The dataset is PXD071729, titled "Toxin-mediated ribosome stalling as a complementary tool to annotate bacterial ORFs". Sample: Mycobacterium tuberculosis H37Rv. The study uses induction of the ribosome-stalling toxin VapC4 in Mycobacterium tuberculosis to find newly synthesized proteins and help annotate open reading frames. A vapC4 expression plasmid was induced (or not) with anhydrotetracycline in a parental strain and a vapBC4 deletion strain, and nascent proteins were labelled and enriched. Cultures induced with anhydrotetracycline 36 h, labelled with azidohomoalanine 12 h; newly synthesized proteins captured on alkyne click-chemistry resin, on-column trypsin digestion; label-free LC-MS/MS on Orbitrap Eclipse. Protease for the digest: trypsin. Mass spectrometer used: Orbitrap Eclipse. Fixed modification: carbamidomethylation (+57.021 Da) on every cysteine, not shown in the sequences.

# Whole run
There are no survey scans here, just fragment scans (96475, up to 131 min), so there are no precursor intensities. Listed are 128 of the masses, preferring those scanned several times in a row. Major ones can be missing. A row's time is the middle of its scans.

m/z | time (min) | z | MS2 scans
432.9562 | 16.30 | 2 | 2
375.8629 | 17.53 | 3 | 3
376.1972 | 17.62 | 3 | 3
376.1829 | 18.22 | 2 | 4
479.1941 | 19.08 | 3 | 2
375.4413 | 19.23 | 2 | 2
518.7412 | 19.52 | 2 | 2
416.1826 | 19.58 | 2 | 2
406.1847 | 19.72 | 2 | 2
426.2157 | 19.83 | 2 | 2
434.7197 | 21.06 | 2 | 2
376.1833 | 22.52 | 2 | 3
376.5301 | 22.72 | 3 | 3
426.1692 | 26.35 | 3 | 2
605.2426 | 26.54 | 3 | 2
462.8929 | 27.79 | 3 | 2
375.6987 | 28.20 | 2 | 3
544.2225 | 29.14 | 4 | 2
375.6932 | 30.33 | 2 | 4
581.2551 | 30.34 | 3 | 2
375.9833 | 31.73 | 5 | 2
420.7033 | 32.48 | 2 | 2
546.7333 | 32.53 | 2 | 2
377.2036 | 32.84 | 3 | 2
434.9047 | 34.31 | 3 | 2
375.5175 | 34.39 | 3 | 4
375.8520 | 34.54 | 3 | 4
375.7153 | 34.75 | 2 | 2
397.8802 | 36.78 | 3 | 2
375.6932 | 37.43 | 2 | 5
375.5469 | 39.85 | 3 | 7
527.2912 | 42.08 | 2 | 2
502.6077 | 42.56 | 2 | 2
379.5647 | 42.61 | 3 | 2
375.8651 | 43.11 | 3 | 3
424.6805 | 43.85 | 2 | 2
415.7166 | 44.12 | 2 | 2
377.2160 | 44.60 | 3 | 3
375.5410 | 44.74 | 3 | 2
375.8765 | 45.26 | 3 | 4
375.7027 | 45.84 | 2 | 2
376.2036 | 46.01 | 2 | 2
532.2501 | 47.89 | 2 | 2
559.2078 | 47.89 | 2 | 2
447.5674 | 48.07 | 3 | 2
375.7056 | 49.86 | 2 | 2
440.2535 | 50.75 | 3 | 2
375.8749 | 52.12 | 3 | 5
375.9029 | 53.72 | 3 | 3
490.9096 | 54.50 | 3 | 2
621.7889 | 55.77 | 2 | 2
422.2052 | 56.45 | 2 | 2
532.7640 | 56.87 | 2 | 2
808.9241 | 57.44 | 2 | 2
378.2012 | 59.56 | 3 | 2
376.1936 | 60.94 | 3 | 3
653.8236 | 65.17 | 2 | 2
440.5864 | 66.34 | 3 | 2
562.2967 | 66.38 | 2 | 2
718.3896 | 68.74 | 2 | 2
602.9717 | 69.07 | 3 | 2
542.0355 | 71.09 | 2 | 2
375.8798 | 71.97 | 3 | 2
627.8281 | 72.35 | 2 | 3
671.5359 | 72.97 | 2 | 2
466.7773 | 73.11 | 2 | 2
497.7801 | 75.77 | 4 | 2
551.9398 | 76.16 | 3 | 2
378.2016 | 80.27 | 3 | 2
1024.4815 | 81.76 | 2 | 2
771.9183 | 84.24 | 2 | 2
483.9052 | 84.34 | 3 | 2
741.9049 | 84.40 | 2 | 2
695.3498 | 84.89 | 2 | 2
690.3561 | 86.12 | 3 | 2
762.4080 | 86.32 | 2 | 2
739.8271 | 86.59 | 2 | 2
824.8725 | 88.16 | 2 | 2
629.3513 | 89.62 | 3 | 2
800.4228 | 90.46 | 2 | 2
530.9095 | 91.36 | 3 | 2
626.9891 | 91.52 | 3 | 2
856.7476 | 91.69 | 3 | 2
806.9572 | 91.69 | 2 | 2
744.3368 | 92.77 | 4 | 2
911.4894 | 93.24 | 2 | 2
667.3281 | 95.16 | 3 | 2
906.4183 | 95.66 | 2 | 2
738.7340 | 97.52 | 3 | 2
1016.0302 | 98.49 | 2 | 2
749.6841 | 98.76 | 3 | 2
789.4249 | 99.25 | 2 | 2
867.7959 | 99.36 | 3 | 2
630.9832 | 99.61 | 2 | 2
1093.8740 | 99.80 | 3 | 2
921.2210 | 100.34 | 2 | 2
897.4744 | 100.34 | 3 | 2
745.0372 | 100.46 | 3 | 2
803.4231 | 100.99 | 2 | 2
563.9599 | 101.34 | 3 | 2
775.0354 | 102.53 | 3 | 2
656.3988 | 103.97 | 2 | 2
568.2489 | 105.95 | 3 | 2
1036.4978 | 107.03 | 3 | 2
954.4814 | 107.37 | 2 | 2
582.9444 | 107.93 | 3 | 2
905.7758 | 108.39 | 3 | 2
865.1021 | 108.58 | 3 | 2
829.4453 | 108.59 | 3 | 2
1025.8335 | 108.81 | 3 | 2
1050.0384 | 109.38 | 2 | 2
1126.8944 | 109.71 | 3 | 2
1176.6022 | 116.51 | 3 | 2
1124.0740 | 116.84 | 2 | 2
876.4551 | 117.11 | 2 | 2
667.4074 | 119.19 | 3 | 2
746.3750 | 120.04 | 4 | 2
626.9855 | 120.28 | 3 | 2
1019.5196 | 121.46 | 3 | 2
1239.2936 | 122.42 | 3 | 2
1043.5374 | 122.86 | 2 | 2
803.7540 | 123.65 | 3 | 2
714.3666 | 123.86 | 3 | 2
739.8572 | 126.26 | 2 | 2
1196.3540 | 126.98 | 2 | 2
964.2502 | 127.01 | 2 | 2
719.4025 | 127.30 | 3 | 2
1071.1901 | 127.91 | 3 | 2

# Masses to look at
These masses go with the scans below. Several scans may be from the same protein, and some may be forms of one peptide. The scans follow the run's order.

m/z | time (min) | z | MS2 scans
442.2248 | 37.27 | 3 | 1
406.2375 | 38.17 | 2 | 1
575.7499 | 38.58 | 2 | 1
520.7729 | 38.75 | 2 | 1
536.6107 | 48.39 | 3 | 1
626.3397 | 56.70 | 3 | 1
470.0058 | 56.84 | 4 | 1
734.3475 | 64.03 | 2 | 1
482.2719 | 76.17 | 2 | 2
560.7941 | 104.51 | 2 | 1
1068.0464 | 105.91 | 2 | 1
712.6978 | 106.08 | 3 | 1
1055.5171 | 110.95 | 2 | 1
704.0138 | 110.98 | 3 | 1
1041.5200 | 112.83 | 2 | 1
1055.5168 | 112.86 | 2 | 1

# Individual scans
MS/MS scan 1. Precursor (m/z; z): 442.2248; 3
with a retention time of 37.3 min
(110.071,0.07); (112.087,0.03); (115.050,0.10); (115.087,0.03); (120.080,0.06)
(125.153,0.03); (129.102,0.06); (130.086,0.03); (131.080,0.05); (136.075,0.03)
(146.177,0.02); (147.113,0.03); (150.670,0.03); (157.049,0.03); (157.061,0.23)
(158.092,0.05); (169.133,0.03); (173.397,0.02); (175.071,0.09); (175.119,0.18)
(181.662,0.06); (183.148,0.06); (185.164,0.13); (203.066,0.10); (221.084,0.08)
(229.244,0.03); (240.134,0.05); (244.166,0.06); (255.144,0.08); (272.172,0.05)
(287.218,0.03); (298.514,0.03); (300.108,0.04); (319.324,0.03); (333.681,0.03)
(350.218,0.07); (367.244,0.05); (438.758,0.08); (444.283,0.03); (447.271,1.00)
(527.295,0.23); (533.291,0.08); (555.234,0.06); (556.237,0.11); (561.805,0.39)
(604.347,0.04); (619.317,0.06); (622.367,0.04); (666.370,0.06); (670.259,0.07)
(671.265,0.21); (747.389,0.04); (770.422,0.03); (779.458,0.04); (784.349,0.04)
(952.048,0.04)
Assigned peaks: 175.12: y1+ | 272.17: y2+ | 527.30: y5+ | 447.27: y8++ | 533.29: y10++ | 561.81: y11++ | 619.32: y12++ | 203.07: b2+ | 158.09: y1-NH3+ | 255.14: y2-NH3+ | 666.37: y6-NH3+ | 779.46: y7-NH3+ | 438.76: y8-NH3++ | 175.07: a2+ | 115.05: GG internal | 367.24: PLR internal | 622.37: PLRPAS internal | 112.09: imm R-NH3
Sequence: SDGGDPLRPASPR (99%)

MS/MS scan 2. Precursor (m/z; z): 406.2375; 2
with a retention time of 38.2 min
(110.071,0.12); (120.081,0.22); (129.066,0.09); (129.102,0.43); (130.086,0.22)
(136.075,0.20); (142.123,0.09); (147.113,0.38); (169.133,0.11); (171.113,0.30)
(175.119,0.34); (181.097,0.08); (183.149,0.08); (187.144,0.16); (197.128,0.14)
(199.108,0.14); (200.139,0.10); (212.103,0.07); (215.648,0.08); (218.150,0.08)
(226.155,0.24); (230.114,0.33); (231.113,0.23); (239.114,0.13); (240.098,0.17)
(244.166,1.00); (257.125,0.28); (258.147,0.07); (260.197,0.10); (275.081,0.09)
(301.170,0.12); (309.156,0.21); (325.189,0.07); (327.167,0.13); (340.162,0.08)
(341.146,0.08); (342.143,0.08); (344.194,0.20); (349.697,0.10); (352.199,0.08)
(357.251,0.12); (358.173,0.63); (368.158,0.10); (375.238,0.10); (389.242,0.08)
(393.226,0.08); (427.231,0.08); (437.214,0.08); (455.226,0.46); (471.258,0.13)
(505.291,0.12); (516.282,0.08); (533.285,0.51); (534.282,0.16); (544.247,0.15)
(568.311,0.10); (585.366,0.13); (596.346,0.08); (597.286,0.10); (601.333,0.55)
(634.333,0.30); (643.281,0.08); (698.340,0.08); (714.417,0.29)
Assigned peaks: 147.11: y1+ | 244.17: y2+ | 357.25: y3+ | 714.42: y6+ | 199.11: b2+ | 327.17: b3+ | 455.23: b4+ | 568.31: b5+ | 129.10: y1-H2O+ | 130.09: y1-NH3+ | 226.16: y2-H2O+ | 596.35: y5-NH3+ | 181.10: b2-H2O+ | 309.16: b3-H2O+ | 437.21: b4-H2O+ | 171.11: a2+ | 427.23: a4+ | 340.16: TQQ-H2O internal | 358.17: TQQ internal | 471.26: TQQI internal
Sequence: PTQQIPK (99%)

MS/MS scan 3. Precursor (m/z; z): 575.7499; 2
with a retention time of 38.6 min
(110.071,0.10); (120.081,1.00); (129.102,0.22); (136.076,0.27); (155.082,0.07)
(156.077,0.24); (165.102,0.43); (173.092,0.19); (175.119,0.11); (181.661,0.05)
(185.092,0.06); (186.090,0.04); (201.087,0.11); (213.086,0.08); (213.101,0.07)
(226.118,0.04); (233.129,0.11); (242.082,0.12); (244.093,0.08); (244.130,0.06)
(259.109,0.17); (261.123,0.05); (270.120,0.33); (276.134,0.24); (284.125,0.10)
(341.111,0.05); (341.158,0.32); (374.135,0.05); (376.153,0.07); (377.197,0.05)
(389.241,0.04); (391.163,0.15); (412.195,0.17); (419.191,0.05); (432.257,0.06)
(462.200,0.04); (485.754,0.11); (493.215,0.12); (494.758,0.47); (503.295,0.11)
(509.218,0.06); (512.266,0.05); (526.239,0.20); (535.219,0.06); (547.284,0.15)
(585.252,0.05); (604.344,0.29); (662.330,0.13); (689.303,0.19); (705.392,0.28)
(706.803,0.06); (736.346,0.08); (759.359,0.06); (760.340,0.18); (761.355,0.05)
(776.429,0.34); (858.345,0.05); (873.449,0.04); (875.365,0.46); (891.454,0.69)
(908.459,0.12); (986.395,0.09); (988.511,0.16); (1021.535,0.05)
Assigned peaks: 156.08: y1+ | 213.10: y2+ | 270.12: y3+ | 341.16: y4+ | 412.20: y5+ | 526.24: y6+ | 689.30: y7+ | 760.34: y8+ | 875.37: y9+ | 276.13: b2+ | 391.16: b3+ | 462.20: b4+ | 858.35: y9-NH3+ | 986.40: y10-NH3+ | 493.22: y10-H2O++ | 259.11: b2-NH3+ | 374.14: b3-NH3+ | 244.09: QD internal | 110.07: imm H | 120.08: imm F | 136.08: imm Y
Sequence: FQDAYNAAGGH (99%)

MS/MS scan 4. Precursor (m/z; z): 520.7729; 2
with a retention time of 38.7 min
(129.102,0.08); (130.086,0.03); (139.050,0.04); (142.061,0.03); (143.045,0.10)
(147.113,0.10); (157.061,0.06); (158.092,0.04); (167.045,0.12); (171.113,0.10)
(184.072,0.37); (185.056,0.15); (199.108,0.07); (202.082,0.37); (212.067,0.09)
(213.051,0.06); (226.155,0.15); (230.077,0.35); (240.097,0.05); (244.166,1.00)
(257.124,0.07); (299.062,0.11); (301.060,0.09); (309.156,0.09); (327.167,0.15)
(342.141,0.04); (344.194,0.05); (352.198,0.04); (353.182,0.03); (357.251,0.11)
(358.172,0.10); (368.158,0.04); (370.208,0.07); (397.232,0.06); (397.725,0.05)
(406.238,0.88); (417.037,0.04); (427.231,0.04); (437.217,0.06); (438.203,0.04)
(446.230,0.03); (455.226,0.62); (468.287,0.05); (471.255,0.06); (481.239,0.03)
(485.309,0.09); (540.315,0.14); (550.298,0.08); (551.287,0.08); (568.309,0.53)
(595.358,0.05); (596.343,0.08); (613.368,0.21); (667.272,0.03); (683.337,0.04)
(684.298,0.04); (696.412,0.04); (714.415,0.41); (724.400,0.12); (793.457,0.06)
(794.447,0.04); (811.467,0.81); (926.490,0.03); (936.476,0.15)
Against scan 2, this peptide measures about 229.07 Da heavier. Shared peaks include scan 2's y1+, y2+, y3+ and y6+. Shifted by that mass: scan 2's b4+ to 684.30 (b6+ here).
Assigned peaks: 147.11: y1+ | 244.17: y2+ | 357.25: y3+ | 485.31: y4+ | 613.37: y5+ | 714.42: y6+ | 811.47: y7+ | 406.24: y7++ | 926.49: y8+ | 230.08: b2+ | 684.30: b6+ | 129.10: y1-H2O+ | 130.09: y1-NH3+ | 226.16: y2-H2O+ | 468.29: y4-NH3+ | 596.34: y5-NH3+ | 793.46: y7-H2O+ | 794.45: y7-NH3+ | 397.23: y7-H2O++ | 397.73: y7-NH3++ | 212.07: b2-H2O+ | 213.05: b2-NH3+ | 667.27: b6-NH3+ | 202.08: a2+ | 171.11: PT-CO internal | 199.11: PT internal | 257.12: QQ internal | 309.16: PTQ-H2O internal | 327.17: PTQ internal | 358.17: TQQ internal | 370.21: QQI internal | 455.23: PTQQ internal | 471.26: TQQI internal | 568.31: PTQQI internal
Sequence: NDPTQQIPK (99%)

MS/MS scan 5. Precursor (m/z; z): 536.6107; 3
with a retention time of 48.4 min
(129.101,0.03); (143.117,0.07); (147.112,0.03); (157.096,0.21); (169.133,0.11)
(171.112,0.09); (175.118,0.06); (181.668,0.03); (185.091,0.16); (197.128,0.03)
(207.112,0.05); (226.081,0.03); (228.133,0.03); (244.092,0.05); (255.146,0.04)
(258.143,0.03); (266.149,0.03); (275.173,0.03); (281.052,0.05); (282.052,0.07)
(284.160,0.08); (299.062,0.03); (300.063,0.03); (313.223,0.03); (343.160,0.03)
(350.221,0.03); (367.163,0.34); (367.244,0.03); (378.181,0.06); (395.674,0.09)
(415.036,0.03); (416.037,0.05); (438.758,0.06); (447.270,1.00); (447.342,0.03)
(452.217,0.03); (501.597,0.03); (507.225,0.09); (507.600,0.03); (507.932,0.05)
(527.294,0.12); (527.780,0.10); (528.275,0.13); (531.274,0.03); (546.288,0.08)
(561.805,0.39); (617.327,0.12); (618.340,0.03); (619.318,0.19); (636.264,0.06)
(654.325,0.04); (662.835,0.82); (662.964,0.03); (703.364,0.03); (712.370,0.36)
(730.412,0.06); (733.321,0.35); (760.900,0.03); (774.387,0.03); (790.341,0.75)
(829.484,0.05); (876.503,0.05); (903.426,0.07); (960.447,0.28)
Relative to scan 1, this peptide measures about 283.16 Da heavier. The peaks in common include that scan's y1+, y5+, y8++, y11++ and y12++.
Assigned peaks: 175.12: y1+ | 527.29: y5+ | 447.27: y8++ | 561.81: y11++ | 619.32: y12++ | 662.84: y13++ | 712.37: y14++ | 760.90: y15++ | 507.60: y15+++ | 185.09: b2+ | 284.16: b3+ | 255.15: y2-NH3+ | 207.11: y4-NH3++ | 876.50: y8-NH3+ | 438.76: y8-NH3++ | 654.33: y13-NH3++ | 703.36: y14-H2O++ | 266.15: b3-H2O+ | 157.10: a2+ | 169.13: PV-CO internal | 197.13: PV internal | 367.24: PLR internal | 507.93: y15+++ iso1
Sequence: SPVSDGGDPLRPASPR (99%)
Another precursor seems to contribute: LGLGPEECAK (2+, m/z 537.27): 147.11: y1+ | 171.11: b2+ | 378.18: y3+ | 507.23: y4+ | 636.26: y5+ | 733.32: y6+ | 790.34: y7+ | 903.43: y8+ | 960.45: y9+

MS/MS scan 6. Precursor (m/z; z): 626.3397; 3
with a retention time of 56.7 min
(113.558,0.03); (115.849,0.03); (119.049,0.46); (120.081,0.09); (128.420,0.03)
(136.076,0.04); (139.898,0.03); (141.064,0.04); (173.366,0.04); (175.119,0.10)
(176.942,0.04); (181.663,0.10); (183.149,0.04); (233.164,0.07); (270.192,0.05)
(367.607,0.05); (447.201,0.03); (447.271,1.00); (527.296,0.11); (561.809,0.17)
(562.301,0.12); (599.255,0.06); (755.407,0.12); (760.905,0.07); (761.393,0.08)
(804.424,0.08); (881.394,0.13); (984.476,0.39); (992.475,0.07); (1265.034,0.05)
Against scan 5, the neutral mass is about 269.19 Da heavier. The peaks in common include scan 5's y1+, y5+, y8++, y11++ and y15++.
Assigned peaks: 175.12: y1+ | 527.30: y5+ | 447.27: y8++ | 561.81: y11++ | 760.91: y15++ | 804.42: y16++ | 270.19: b2+ | 755.41: b7+ | 984.48: b10+
Sequence: LRSPVSDGGDPLRPASPR (90%)

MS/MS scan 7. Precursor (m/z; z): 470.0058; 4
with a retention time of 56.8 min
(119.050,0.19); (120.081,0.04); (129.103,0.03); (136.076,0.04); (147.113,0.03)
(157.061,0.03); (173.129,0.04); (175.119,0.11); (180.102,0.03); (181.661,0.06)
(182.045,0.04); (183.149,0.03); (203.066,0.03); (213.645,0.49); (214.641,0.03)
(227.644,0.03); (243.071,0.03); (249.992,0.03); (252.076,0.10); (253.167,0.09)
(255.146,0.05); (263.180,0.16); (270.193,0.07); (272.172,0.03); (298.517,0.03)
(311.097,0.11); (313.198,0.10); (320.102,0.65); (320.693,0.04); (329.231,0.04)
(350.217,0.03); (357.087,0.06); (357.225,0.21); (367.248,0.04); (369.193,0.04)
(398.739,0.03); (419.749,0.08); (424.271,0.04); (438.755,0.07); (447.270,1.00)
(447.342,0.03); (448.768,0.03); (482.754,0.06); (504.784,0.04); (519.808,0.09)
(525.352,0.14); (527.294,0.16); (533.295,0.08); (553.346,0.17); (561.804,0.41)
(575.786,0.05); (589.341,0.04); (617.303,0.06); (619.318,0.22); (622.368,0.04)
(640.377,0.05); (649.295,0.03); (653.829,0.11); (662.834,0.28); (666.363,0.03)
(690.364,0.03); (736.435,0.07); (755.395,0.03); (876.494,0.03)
Same neutral mass as scan 6, at another charge and at about the same time. The peaks in common include scan 6's b2+, y1+, y5+, y8++ and y11++.
Assigned peaks: 175.12: y1+ | 272.17: y2+ | 527.29: y5+ | 398.74: y7++ | 447.27: y8++ | 298.52: y8+++ | 504.78: y9++ | 533.30: y10++ | 561.80: y11++ | 619.32: y12++ | 662.83: y13++ | 270.19: b2+ | 357.23: b3+ | 227.64: b4++ | 553.35: b5+ | 640.38: b6+ | 320.69: b6++ | 255.15: y2-NH3+ | 666.36: y6-NH3+ | 438.76: y8-NH3++ | 653.83: y13-H2O++ | 253.17: b2-NH3+ | 622.37: b6-H2O+ | 329.23: a3+ | 525.35: a5+ | 203.07: SD internal | 367.25: PLR internal
Sequence: LRSPVSDGGDPLRPASPR (99%)

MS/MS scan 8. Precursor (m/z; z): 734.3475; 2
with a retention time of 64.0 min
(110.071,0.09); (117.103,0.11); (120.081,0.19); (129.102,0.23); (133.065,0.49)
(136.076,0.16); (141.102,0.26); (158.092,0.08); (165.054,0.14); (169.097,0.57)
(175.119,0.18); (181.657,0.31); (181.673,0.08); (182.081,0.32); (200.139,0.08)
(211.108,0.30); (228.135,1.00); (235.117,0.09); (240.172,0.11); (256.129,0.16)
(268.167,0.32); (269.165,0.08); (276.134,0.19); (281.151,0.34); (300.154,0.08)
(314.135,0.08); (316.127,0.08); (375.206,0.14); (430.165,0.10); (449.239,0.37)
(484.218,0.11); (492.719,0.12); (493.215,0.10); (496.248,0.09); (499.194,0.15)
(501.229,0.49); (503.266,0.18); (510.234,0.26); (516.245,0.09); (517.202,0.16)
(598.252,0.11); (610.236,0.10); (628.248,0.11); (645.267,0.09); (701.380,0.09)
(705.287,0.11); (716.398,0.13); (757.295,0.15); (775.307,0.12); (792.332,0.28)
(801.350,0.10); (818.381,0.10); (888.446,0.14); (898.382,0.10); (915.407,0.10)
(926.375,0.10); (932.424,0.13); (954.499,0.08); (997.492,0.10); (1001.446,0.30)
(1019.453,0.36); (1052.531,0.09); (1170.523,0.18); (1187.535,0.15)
Assigned peaks: 182.08: y1+ | 281.15: y2+ | 449.24: y4+ | 228.14: b2+ | 375.21: b3+ | 503.27: b4+ | 818.38: b8+ | 932.42: b9+ | 1019.45: b10+ | 1187.54: b12+ | 211.11: b2-NH3+ | 801.35: b8-NH3+ | 915.41: b9-NH3+ | 1001.45: b10-H2O+ | 1170.52: b12-NH3+ | 200.14: a2+ | 256.13: SPA internal | 268.17: PAV internal | 316.13: NNS internal | 120.08: imm F | 136.08: imm Y
Sequence: VQFQSGGNNSPAVY (99%)

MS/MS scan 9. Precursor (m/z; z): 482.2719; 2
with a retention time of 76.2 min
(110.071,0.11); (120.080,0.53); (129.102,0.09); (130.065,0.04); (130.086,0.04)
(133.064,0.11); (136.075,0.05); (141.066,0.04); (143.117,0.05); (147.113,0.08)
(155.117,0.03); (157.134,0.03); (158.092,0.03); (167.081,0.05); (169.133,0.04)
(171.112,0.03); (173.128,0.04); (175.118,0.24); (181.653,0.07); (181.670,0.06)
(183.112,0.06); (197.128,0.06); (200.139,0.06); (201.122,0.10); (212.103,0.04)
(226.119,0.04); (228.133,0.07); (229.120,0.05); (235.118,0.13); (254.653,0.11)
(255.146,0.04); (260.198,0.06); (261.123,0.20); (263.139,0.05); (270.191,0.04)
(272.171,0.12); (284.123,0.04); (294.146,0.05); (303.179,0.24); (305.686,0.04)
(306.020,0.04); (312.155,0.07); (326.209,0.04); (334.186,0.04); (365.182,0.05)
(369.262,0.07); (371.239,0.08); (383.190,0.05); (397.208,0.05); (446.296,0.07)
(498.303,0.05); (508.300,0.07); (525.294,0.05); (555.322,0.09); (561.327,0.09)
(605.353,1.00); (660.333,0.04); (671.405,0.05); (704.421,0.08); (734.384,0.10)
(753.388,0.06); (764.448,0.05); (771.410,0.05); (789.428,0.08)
Assigned peaks: no ion series assigned
Sequence: no reliable match

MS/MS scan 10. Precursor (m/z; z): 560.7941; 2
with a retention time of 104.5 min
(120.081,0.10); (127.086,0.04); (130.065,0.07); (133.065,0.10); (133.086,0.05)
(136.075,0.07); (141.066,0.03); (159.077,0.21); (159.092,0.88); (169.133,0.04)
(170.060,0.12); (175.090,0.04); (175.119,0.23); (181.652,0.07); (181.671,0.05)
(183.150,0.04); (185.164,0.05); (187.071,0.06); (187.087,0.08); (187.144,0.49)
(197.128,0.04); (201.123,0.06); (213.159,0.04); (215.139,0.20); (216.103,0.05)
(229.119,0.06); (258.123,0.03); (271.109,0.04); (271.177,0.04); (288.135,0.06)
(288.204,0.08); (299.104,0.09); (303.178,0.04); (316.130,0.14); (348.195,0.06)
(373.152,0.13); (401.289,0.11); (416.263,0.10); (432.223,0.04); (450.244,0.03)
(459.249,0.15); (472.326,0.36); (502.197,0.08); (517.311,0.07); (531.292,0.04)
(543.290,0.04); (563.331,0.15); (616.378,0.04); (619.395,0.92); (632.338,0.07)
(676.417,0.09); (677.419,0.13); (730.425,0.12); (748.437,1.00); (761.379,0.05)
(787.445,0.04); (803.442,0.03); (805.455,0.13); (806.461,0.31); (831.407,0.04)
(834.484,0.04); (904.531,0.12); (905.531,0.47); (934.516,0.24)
Assigned peaks: 175.12: y1+ | 288.20: y2+ | 401.29: y3+ | 472.33: y4+ | 619.40: y5+ | 748.44: y6+ | 934.52: y7+ | 187.07: b2+ | 373.15: b3+ | 502.20: b4+ | 271.18: y2-NH3+ | 730.43: y6-H2O+ | 459.25: y7-NH3++ | 159.08: a2+ | 258.12: AW internal | 288.14: WE-CO internal | 316.13: WE internal | 120.08: imm F | 159.09: imm W
Sequence: DAWEFALLR (99%)
Another precursor seems to contribute: TLVELFGLAR (2+, m/z 559.83): 215.14: b2+ | 416.26: y4+ | 563.33: y5+ | 676.42: y6+ | 805.46: y7+ | 904.53: y8+

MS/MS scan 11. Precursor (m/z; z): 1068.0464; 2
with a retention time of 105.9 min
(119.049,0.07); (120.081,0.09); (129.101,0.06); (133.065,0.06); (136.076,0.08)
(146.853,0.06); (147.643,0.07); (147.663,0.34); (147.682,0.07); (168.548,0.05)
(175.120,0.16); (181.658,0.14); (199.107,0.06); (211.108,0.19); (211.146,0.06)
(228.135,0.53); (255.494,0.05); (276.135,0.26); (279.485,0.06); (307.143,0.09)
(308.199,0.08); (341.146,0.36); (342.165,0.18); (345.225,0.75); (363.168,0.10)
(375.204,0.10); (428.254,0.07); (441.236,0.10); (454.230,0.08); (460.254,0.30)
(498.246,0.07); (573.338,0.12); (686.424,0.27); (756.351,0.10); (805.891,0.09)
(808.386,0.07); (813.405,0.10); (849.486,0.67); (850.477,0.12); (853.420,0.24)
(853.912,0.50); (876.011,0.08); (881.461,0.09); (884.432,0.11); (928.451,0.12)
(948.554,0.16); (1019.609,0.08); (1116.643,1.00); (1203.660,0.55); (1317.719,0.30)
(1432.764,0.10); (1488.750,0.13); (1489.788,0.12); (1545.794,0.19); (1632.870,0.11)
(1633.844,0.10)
Compared with scan 8, this peptide measures about 667.40 Da heavier. Shared peaks include that scan's b2+ and b3+. Shifted by that mass: scan 8's y1+ to 849.49 (y7+ here), y2+ to 948.55 (y8+ here), y4+ to 1116.64 (y10+ here).
Assigned peaks: 175.12: y1+ | 345.23: y3+ | 460.25: y4+ | 573.34: y5+ | 686.42: y6+ | 849.49: y7+ | 948.55: y8+ | 1116.64: y10+ | 1317.72: y12+ | 1545.79: y15+ | 228.14: b2+ | 375.20: b3+ | 211.11: b2-NH3+ | 276.14: QF internal | 363.17: FQS internal | 120.08: imm F | 136.08: imm Y
Sequence: VQFQSGGNNSPAVYLLDGLR (99%)

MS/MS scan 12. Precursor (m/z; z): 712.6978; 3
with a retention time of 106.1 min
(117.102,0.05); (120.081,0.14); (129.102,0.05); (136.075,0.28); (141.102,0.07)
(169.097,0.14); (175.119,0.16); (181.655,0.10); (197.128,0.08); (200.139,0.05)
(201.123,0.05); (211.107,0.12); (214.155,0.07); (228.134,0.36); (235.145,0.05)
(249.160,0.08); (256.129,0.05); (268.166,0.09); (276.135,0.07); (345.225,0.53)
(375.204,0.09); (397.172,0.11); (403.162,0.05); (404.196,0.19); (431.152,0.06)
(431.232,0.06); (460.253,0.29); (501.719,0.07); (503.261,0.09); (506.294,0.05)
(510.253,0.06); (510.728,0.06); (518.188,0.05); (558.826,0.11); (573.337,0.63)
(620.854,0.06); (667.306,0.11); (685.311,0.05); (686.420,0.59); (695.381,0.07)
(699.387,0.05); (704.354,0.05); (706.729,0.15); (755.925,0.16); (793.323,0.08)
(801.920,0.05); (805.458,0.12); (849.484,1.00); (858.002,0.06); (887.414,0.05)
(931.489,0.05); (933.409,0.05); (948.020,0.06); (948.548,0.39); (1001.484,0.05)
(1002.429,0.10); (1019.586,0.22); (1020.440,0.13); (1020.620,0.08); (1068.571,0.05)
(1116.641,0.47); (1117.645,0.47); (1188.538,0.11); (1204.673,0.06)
Against scan 11, the neutral mass is about 0.99 Da heavier. Recurring here: scan 11's y1+, y3+, y4+, y5+, y6+, y7+, y8+ and y10+.
Assigned peaks: 175.12: y1+ | 345.23: y3+ | 460.25: y4+ | 573.34: y5+ | 686.42: y6+ | 849.48: y7+ | 948.55: y8+ | 1019.59: y9+ | 1116.64: y10+ | 558.83: y10++ | 228.13: b2+ | 375.20: b3+ | 503.26: b4+ | 933.41: b9+ | 1020.44: b10+ | 1188.54: b12+ | 211.11: b2-NH3+ | 1002.43: b10-H2O+ | 200.14: a2+ | 141.10: PA-CO internal | 169.10: PA internal | 256.13: SPA internal | 268.17: PAV internal | 276.14: QF internal | 404.20: QFQ internal | 431.23: PAVY internal | 120.08: imm F | 136.08: imm Y | 1117.65: y10+ iso1
Sequence: VQFQSGGN(deam)NSPAVYLLDGLR (60%); VQFQSGGNN(deam)SPAVYLLDGLR (30%)

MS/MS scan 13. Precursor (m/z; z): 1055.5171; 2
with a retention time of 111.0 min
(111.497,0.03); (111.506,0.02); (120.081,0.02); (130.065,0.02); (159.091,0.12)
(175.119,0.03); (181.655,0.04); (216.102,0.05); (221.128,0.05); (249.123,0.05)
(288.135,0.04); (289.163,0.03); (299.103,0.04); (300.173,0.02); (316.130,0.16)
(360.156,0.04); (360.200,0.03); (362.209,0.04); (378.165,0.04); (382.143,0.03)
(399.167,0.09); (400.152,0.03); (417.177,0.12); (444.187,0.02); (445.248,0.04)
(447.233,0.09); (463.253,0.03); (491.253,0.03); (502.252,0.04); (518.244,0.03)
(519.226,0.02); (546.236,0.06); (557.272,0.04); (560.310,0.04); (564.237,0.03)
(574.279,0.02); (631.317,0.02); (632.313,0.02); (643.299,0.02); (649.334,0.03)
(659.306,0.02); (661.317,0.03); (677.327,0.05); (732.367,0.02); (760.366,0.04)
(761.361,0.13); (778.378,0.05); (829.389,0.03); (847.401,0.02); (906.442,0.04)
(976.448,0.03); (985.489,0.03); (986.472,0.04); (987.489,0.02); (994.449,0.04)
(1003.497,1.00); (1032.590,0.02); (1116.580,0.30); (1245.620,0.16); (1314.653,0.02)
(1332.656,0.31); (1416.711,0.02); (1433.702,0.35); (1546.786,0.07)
Assigned peaks: 175.12: y1+ | 289.16: y2+ | 360.20: y3+ | 447.23: y4+ | 560.31: y5+ | 906.44: y7+ | 1003.50: y8+ | 502.25: y8++ | 1116.58: y9+ | 1245.62: y10+ | 1433.70: y12+ | 1546.79: y13+ | 316.13: b2+ | 417.18: b3+ | 677.33: b5+ | 778.38: b6+ | 994.45: b8+ | 1332.66: b11+ | 761.36: y6-NH3+ | 985.49: y8-H2O+ | 986.47: y8-NH3+ | 399.17: b3-H2O+ | 546.24: b4-H2O+ | 760.37: b6-H2O+ | 847.40: b7-H2O+ | 976.45: b8-H2O+ | 1314.65: b11-H2O+ | 288.14: a2+ | 649.33: a5+ | 221.13: TF-CO internal | 249.12: TF internal | 360.16: ETF-H2O internal | 362.21: TFL internal | 378.17: ETF internal | 444.19: PQW(diox) internal | 463.25: TFLT internal | 491.25: ETFL internal | 557.27: LPQW(diox) internal | 120.08: imm F | 159.09: imm W
Sequence: WETFLTSELPQW(diox)LSANR (75%); none of these (25%)

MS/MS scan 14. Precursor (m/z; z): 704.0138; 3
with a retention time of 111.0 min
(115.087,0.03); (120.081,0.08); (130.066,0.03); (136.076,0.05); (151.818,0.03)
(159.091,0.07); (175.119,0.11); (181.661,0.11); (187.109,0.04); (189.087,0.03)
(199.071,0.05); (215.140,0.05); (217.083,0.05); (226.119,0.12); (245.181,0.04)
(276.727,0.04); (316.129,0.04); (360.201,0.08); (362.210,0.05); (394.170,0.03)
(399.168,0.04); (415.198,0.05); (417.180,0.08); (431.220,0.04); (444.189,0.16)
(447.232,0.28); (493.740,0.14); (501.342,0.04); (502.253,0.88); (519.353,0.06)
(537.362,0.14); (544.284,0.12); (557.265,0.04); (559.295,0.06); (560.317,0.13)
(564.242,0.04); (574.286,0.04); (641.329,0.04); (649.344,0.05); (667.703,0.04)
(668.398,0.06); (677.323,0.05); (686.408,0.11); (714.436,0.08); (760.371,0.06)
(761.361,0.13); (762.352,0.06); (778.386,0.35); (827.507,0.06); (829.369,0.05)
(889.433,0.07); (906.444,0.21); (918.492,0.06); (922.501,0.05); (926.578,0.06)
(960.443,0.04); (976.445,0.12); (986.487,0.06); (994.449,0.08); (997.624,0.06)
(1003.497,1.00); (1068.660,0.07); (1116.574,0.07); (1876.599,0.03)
Assigned peaks: 175.12: y1+ | 360.20: y3+ | 447.23: y4+ | 560.32: y5+ | 906.44: y7+ | 1003.50: y8+ | 502.25: y8++ | 1116.57: y9+ | 316.13: b2+ | 417.18: b3+ | 564.24: b4+ | 677.32: b5+ | 778.39: b6+ | 994.45: b8+ | 761.36: y6-NH3+ | 889.43: y7-NH3+ | 986.49: y8-NH3+ | 493.74: y8-NH3++ | 399.17: b3-H2O+ | 760.37: b6-H2O+ | 976.45: b8-H2O+ | 189.09: TS internal | 199.07: SE-H2O internal | 215.14: LT internal | 217.08: SE internal | 226.12: PQ internal | 362.21: TFL internal | 444.19: PQW(diox) internal | 120.08: imm F | 159.09: imm W
Sequence: WETFLTSELPQW(diox)LSANR (90%)

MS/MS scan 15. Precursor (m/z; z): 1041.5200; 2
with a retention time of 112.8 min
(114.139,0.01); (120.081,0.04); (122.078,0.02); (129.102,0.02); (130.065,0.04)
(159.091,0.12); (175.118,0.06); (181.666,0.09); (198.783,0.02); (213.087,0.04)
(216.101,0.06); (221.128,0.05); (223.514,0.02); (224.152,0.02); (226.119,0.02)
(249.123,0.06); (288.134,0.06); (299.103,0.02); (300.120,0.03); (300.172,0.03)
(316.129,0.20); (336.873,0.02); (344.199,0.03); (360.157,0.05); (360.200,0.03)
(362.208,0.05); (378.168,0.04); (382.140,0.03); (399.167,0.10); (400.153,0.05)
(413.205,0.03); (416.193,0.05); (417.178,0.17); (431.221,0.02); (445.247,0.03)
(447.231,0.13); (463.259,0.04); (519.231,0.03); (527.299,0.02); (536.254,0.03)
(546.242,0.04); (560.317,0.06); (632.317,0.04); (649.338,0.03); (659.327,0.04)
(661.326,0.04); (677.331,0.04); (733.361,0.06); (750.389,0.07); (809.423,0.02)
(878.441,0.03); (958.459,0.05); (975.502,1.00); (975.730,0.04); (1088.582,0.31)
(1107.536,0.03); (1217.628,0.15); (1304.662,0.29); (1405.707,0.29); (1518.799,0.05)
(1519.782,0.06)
Compared with scan 14, this peptide measures about 27.99 Da lighter. The peaks in common include scan 14's b2+, b3+, b5+, y1+, y3+, y4+ and y5+. Shifted by that mass: that scan's y7+ to 878.44, y8+ to 975.50, y9+ to 1088.58.
Assigned peaks: 175.12: y1+ | 360.20: y3+ | 447.23: y4+ | 560.32: y5+ | 750.39: y6+ | 878.44: y7+ | 975.50: y8+ | 1088.58: y9+ | 1217.63: y10+ | 1304.66: y11+ | 1405.71: y12+ | 1518.80: y13+ | 316.13: b2+ | 417.18: b3+ | 677.33: b5+ | 1107.54: b9+ | 733.36: y6-NH3+ | 399.17: b3-H2O+ | 288.13: a2+ | 649.34: a5+ | 221.13: TF-CO internal | 226.12: PQ internal | 249.12: TF internal | 344.20: TFL-H2O internal | 360.16: ETF-H2O internal | 362.21: TFL internal | 378.17: ETF internal | 416.19: PQW(kyn) internal | 463.26: TFLT internal | 120.08: imm F | 159.09: imm W
Sequence: WETFLTSELPQW(kyn)LSANR (90%)

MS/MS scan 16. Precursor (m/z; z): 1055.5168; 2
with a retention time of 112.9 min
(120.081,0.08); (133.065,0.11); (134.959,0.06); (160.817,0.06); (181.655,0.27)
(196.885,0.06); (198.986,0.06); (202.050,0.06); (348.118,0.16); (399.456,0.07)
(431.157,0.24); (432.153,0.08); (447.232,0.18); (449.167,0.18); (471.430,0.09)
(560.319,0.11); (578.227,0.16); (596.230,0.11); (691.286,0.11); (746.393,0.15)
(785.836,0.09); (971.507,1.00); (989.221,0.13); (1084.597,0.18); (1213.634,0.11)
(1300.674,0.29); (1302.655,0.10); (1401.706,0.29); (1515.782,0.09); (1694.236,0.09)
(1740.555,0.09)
Assigned peaks: 447.23: y4+ | 560.32: y5+ | 746.39: y6+ | 971.51: y8+ | 1084.60: y9+ | 1213.63: y10+ | 1300.67: y11+ | 1401.71: y12+ | 348.12: b2+ | 449.17: b3+ | 596.23: b4+ | 431.16: b3-H2O+ | 578.23: b4-H2O+ | 120.08: imm F
Sequence: W(diox)ETFLTSELPQWLSANR (90%)

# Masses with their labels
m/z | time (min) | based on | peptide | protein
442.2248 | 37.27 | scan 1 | SDGGDPLRPASPR | Rv2859c
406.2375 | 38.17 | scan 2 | PTQQIPK | fbpB
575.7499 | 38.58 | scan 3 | FQDAYNAAGGH | fbpB
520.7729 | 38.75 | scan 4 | NDPTQQIPK | fbpB
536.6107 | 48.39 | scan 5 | SPVSDGGDPLRPASPR | Rv2859c
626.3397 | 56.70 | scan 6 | LRSPVSDGGDPLRPASPR | Rv2859c
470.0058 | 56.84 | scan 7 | LRSPVSDGGDPLRPASPR | Rv2859c
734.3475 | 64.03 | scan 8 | VQFQSGGNNSPAVY | fbpB
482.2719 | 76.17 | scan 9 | no label | -
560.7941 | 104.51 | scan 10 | DAWEFALLR | Rv2859c
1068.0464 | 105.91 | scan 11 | VQFQSGGNNSPAVYLLDGLR | fbpB
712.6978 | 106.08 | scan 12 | VQFQSGGN(deam)NSPAVYLLDGLR (site uncertain) | fbpB
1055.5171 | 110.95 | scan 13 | WETFLTSELPQW(diox)LSANR (uncertain) | fbpB, if the peptide is right
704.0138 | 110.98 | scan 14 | WETFLTSELPQW(diox)LSANR | fbpB
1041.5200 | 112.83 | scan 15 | WETFLTSELPQW(kyn)LSANR | fbpB
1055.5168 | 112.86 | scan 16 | W(diox)ETFLTSELPQWLSANR | fbpB

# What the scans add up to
- Scans 1, 5, 6, 7 and 10: 4 peptides of Putative glutamine amidotransferase Rv2859c (Rv2859c, O33341). These scans cover residues 8-38 and 156-164 of its 308 residues.
- Scans 2, 3, 4, 8, 11, 12, 14, 15 and 16: 6 peptides of Diacylglycerol acyltransferase/mycolyltransferase Ag85B (fbpB, P9WQP1). These scans cover residues 64-83, 137-153, 231-239 and 280-290 of its 325 residues. Scan 13 may belong here too.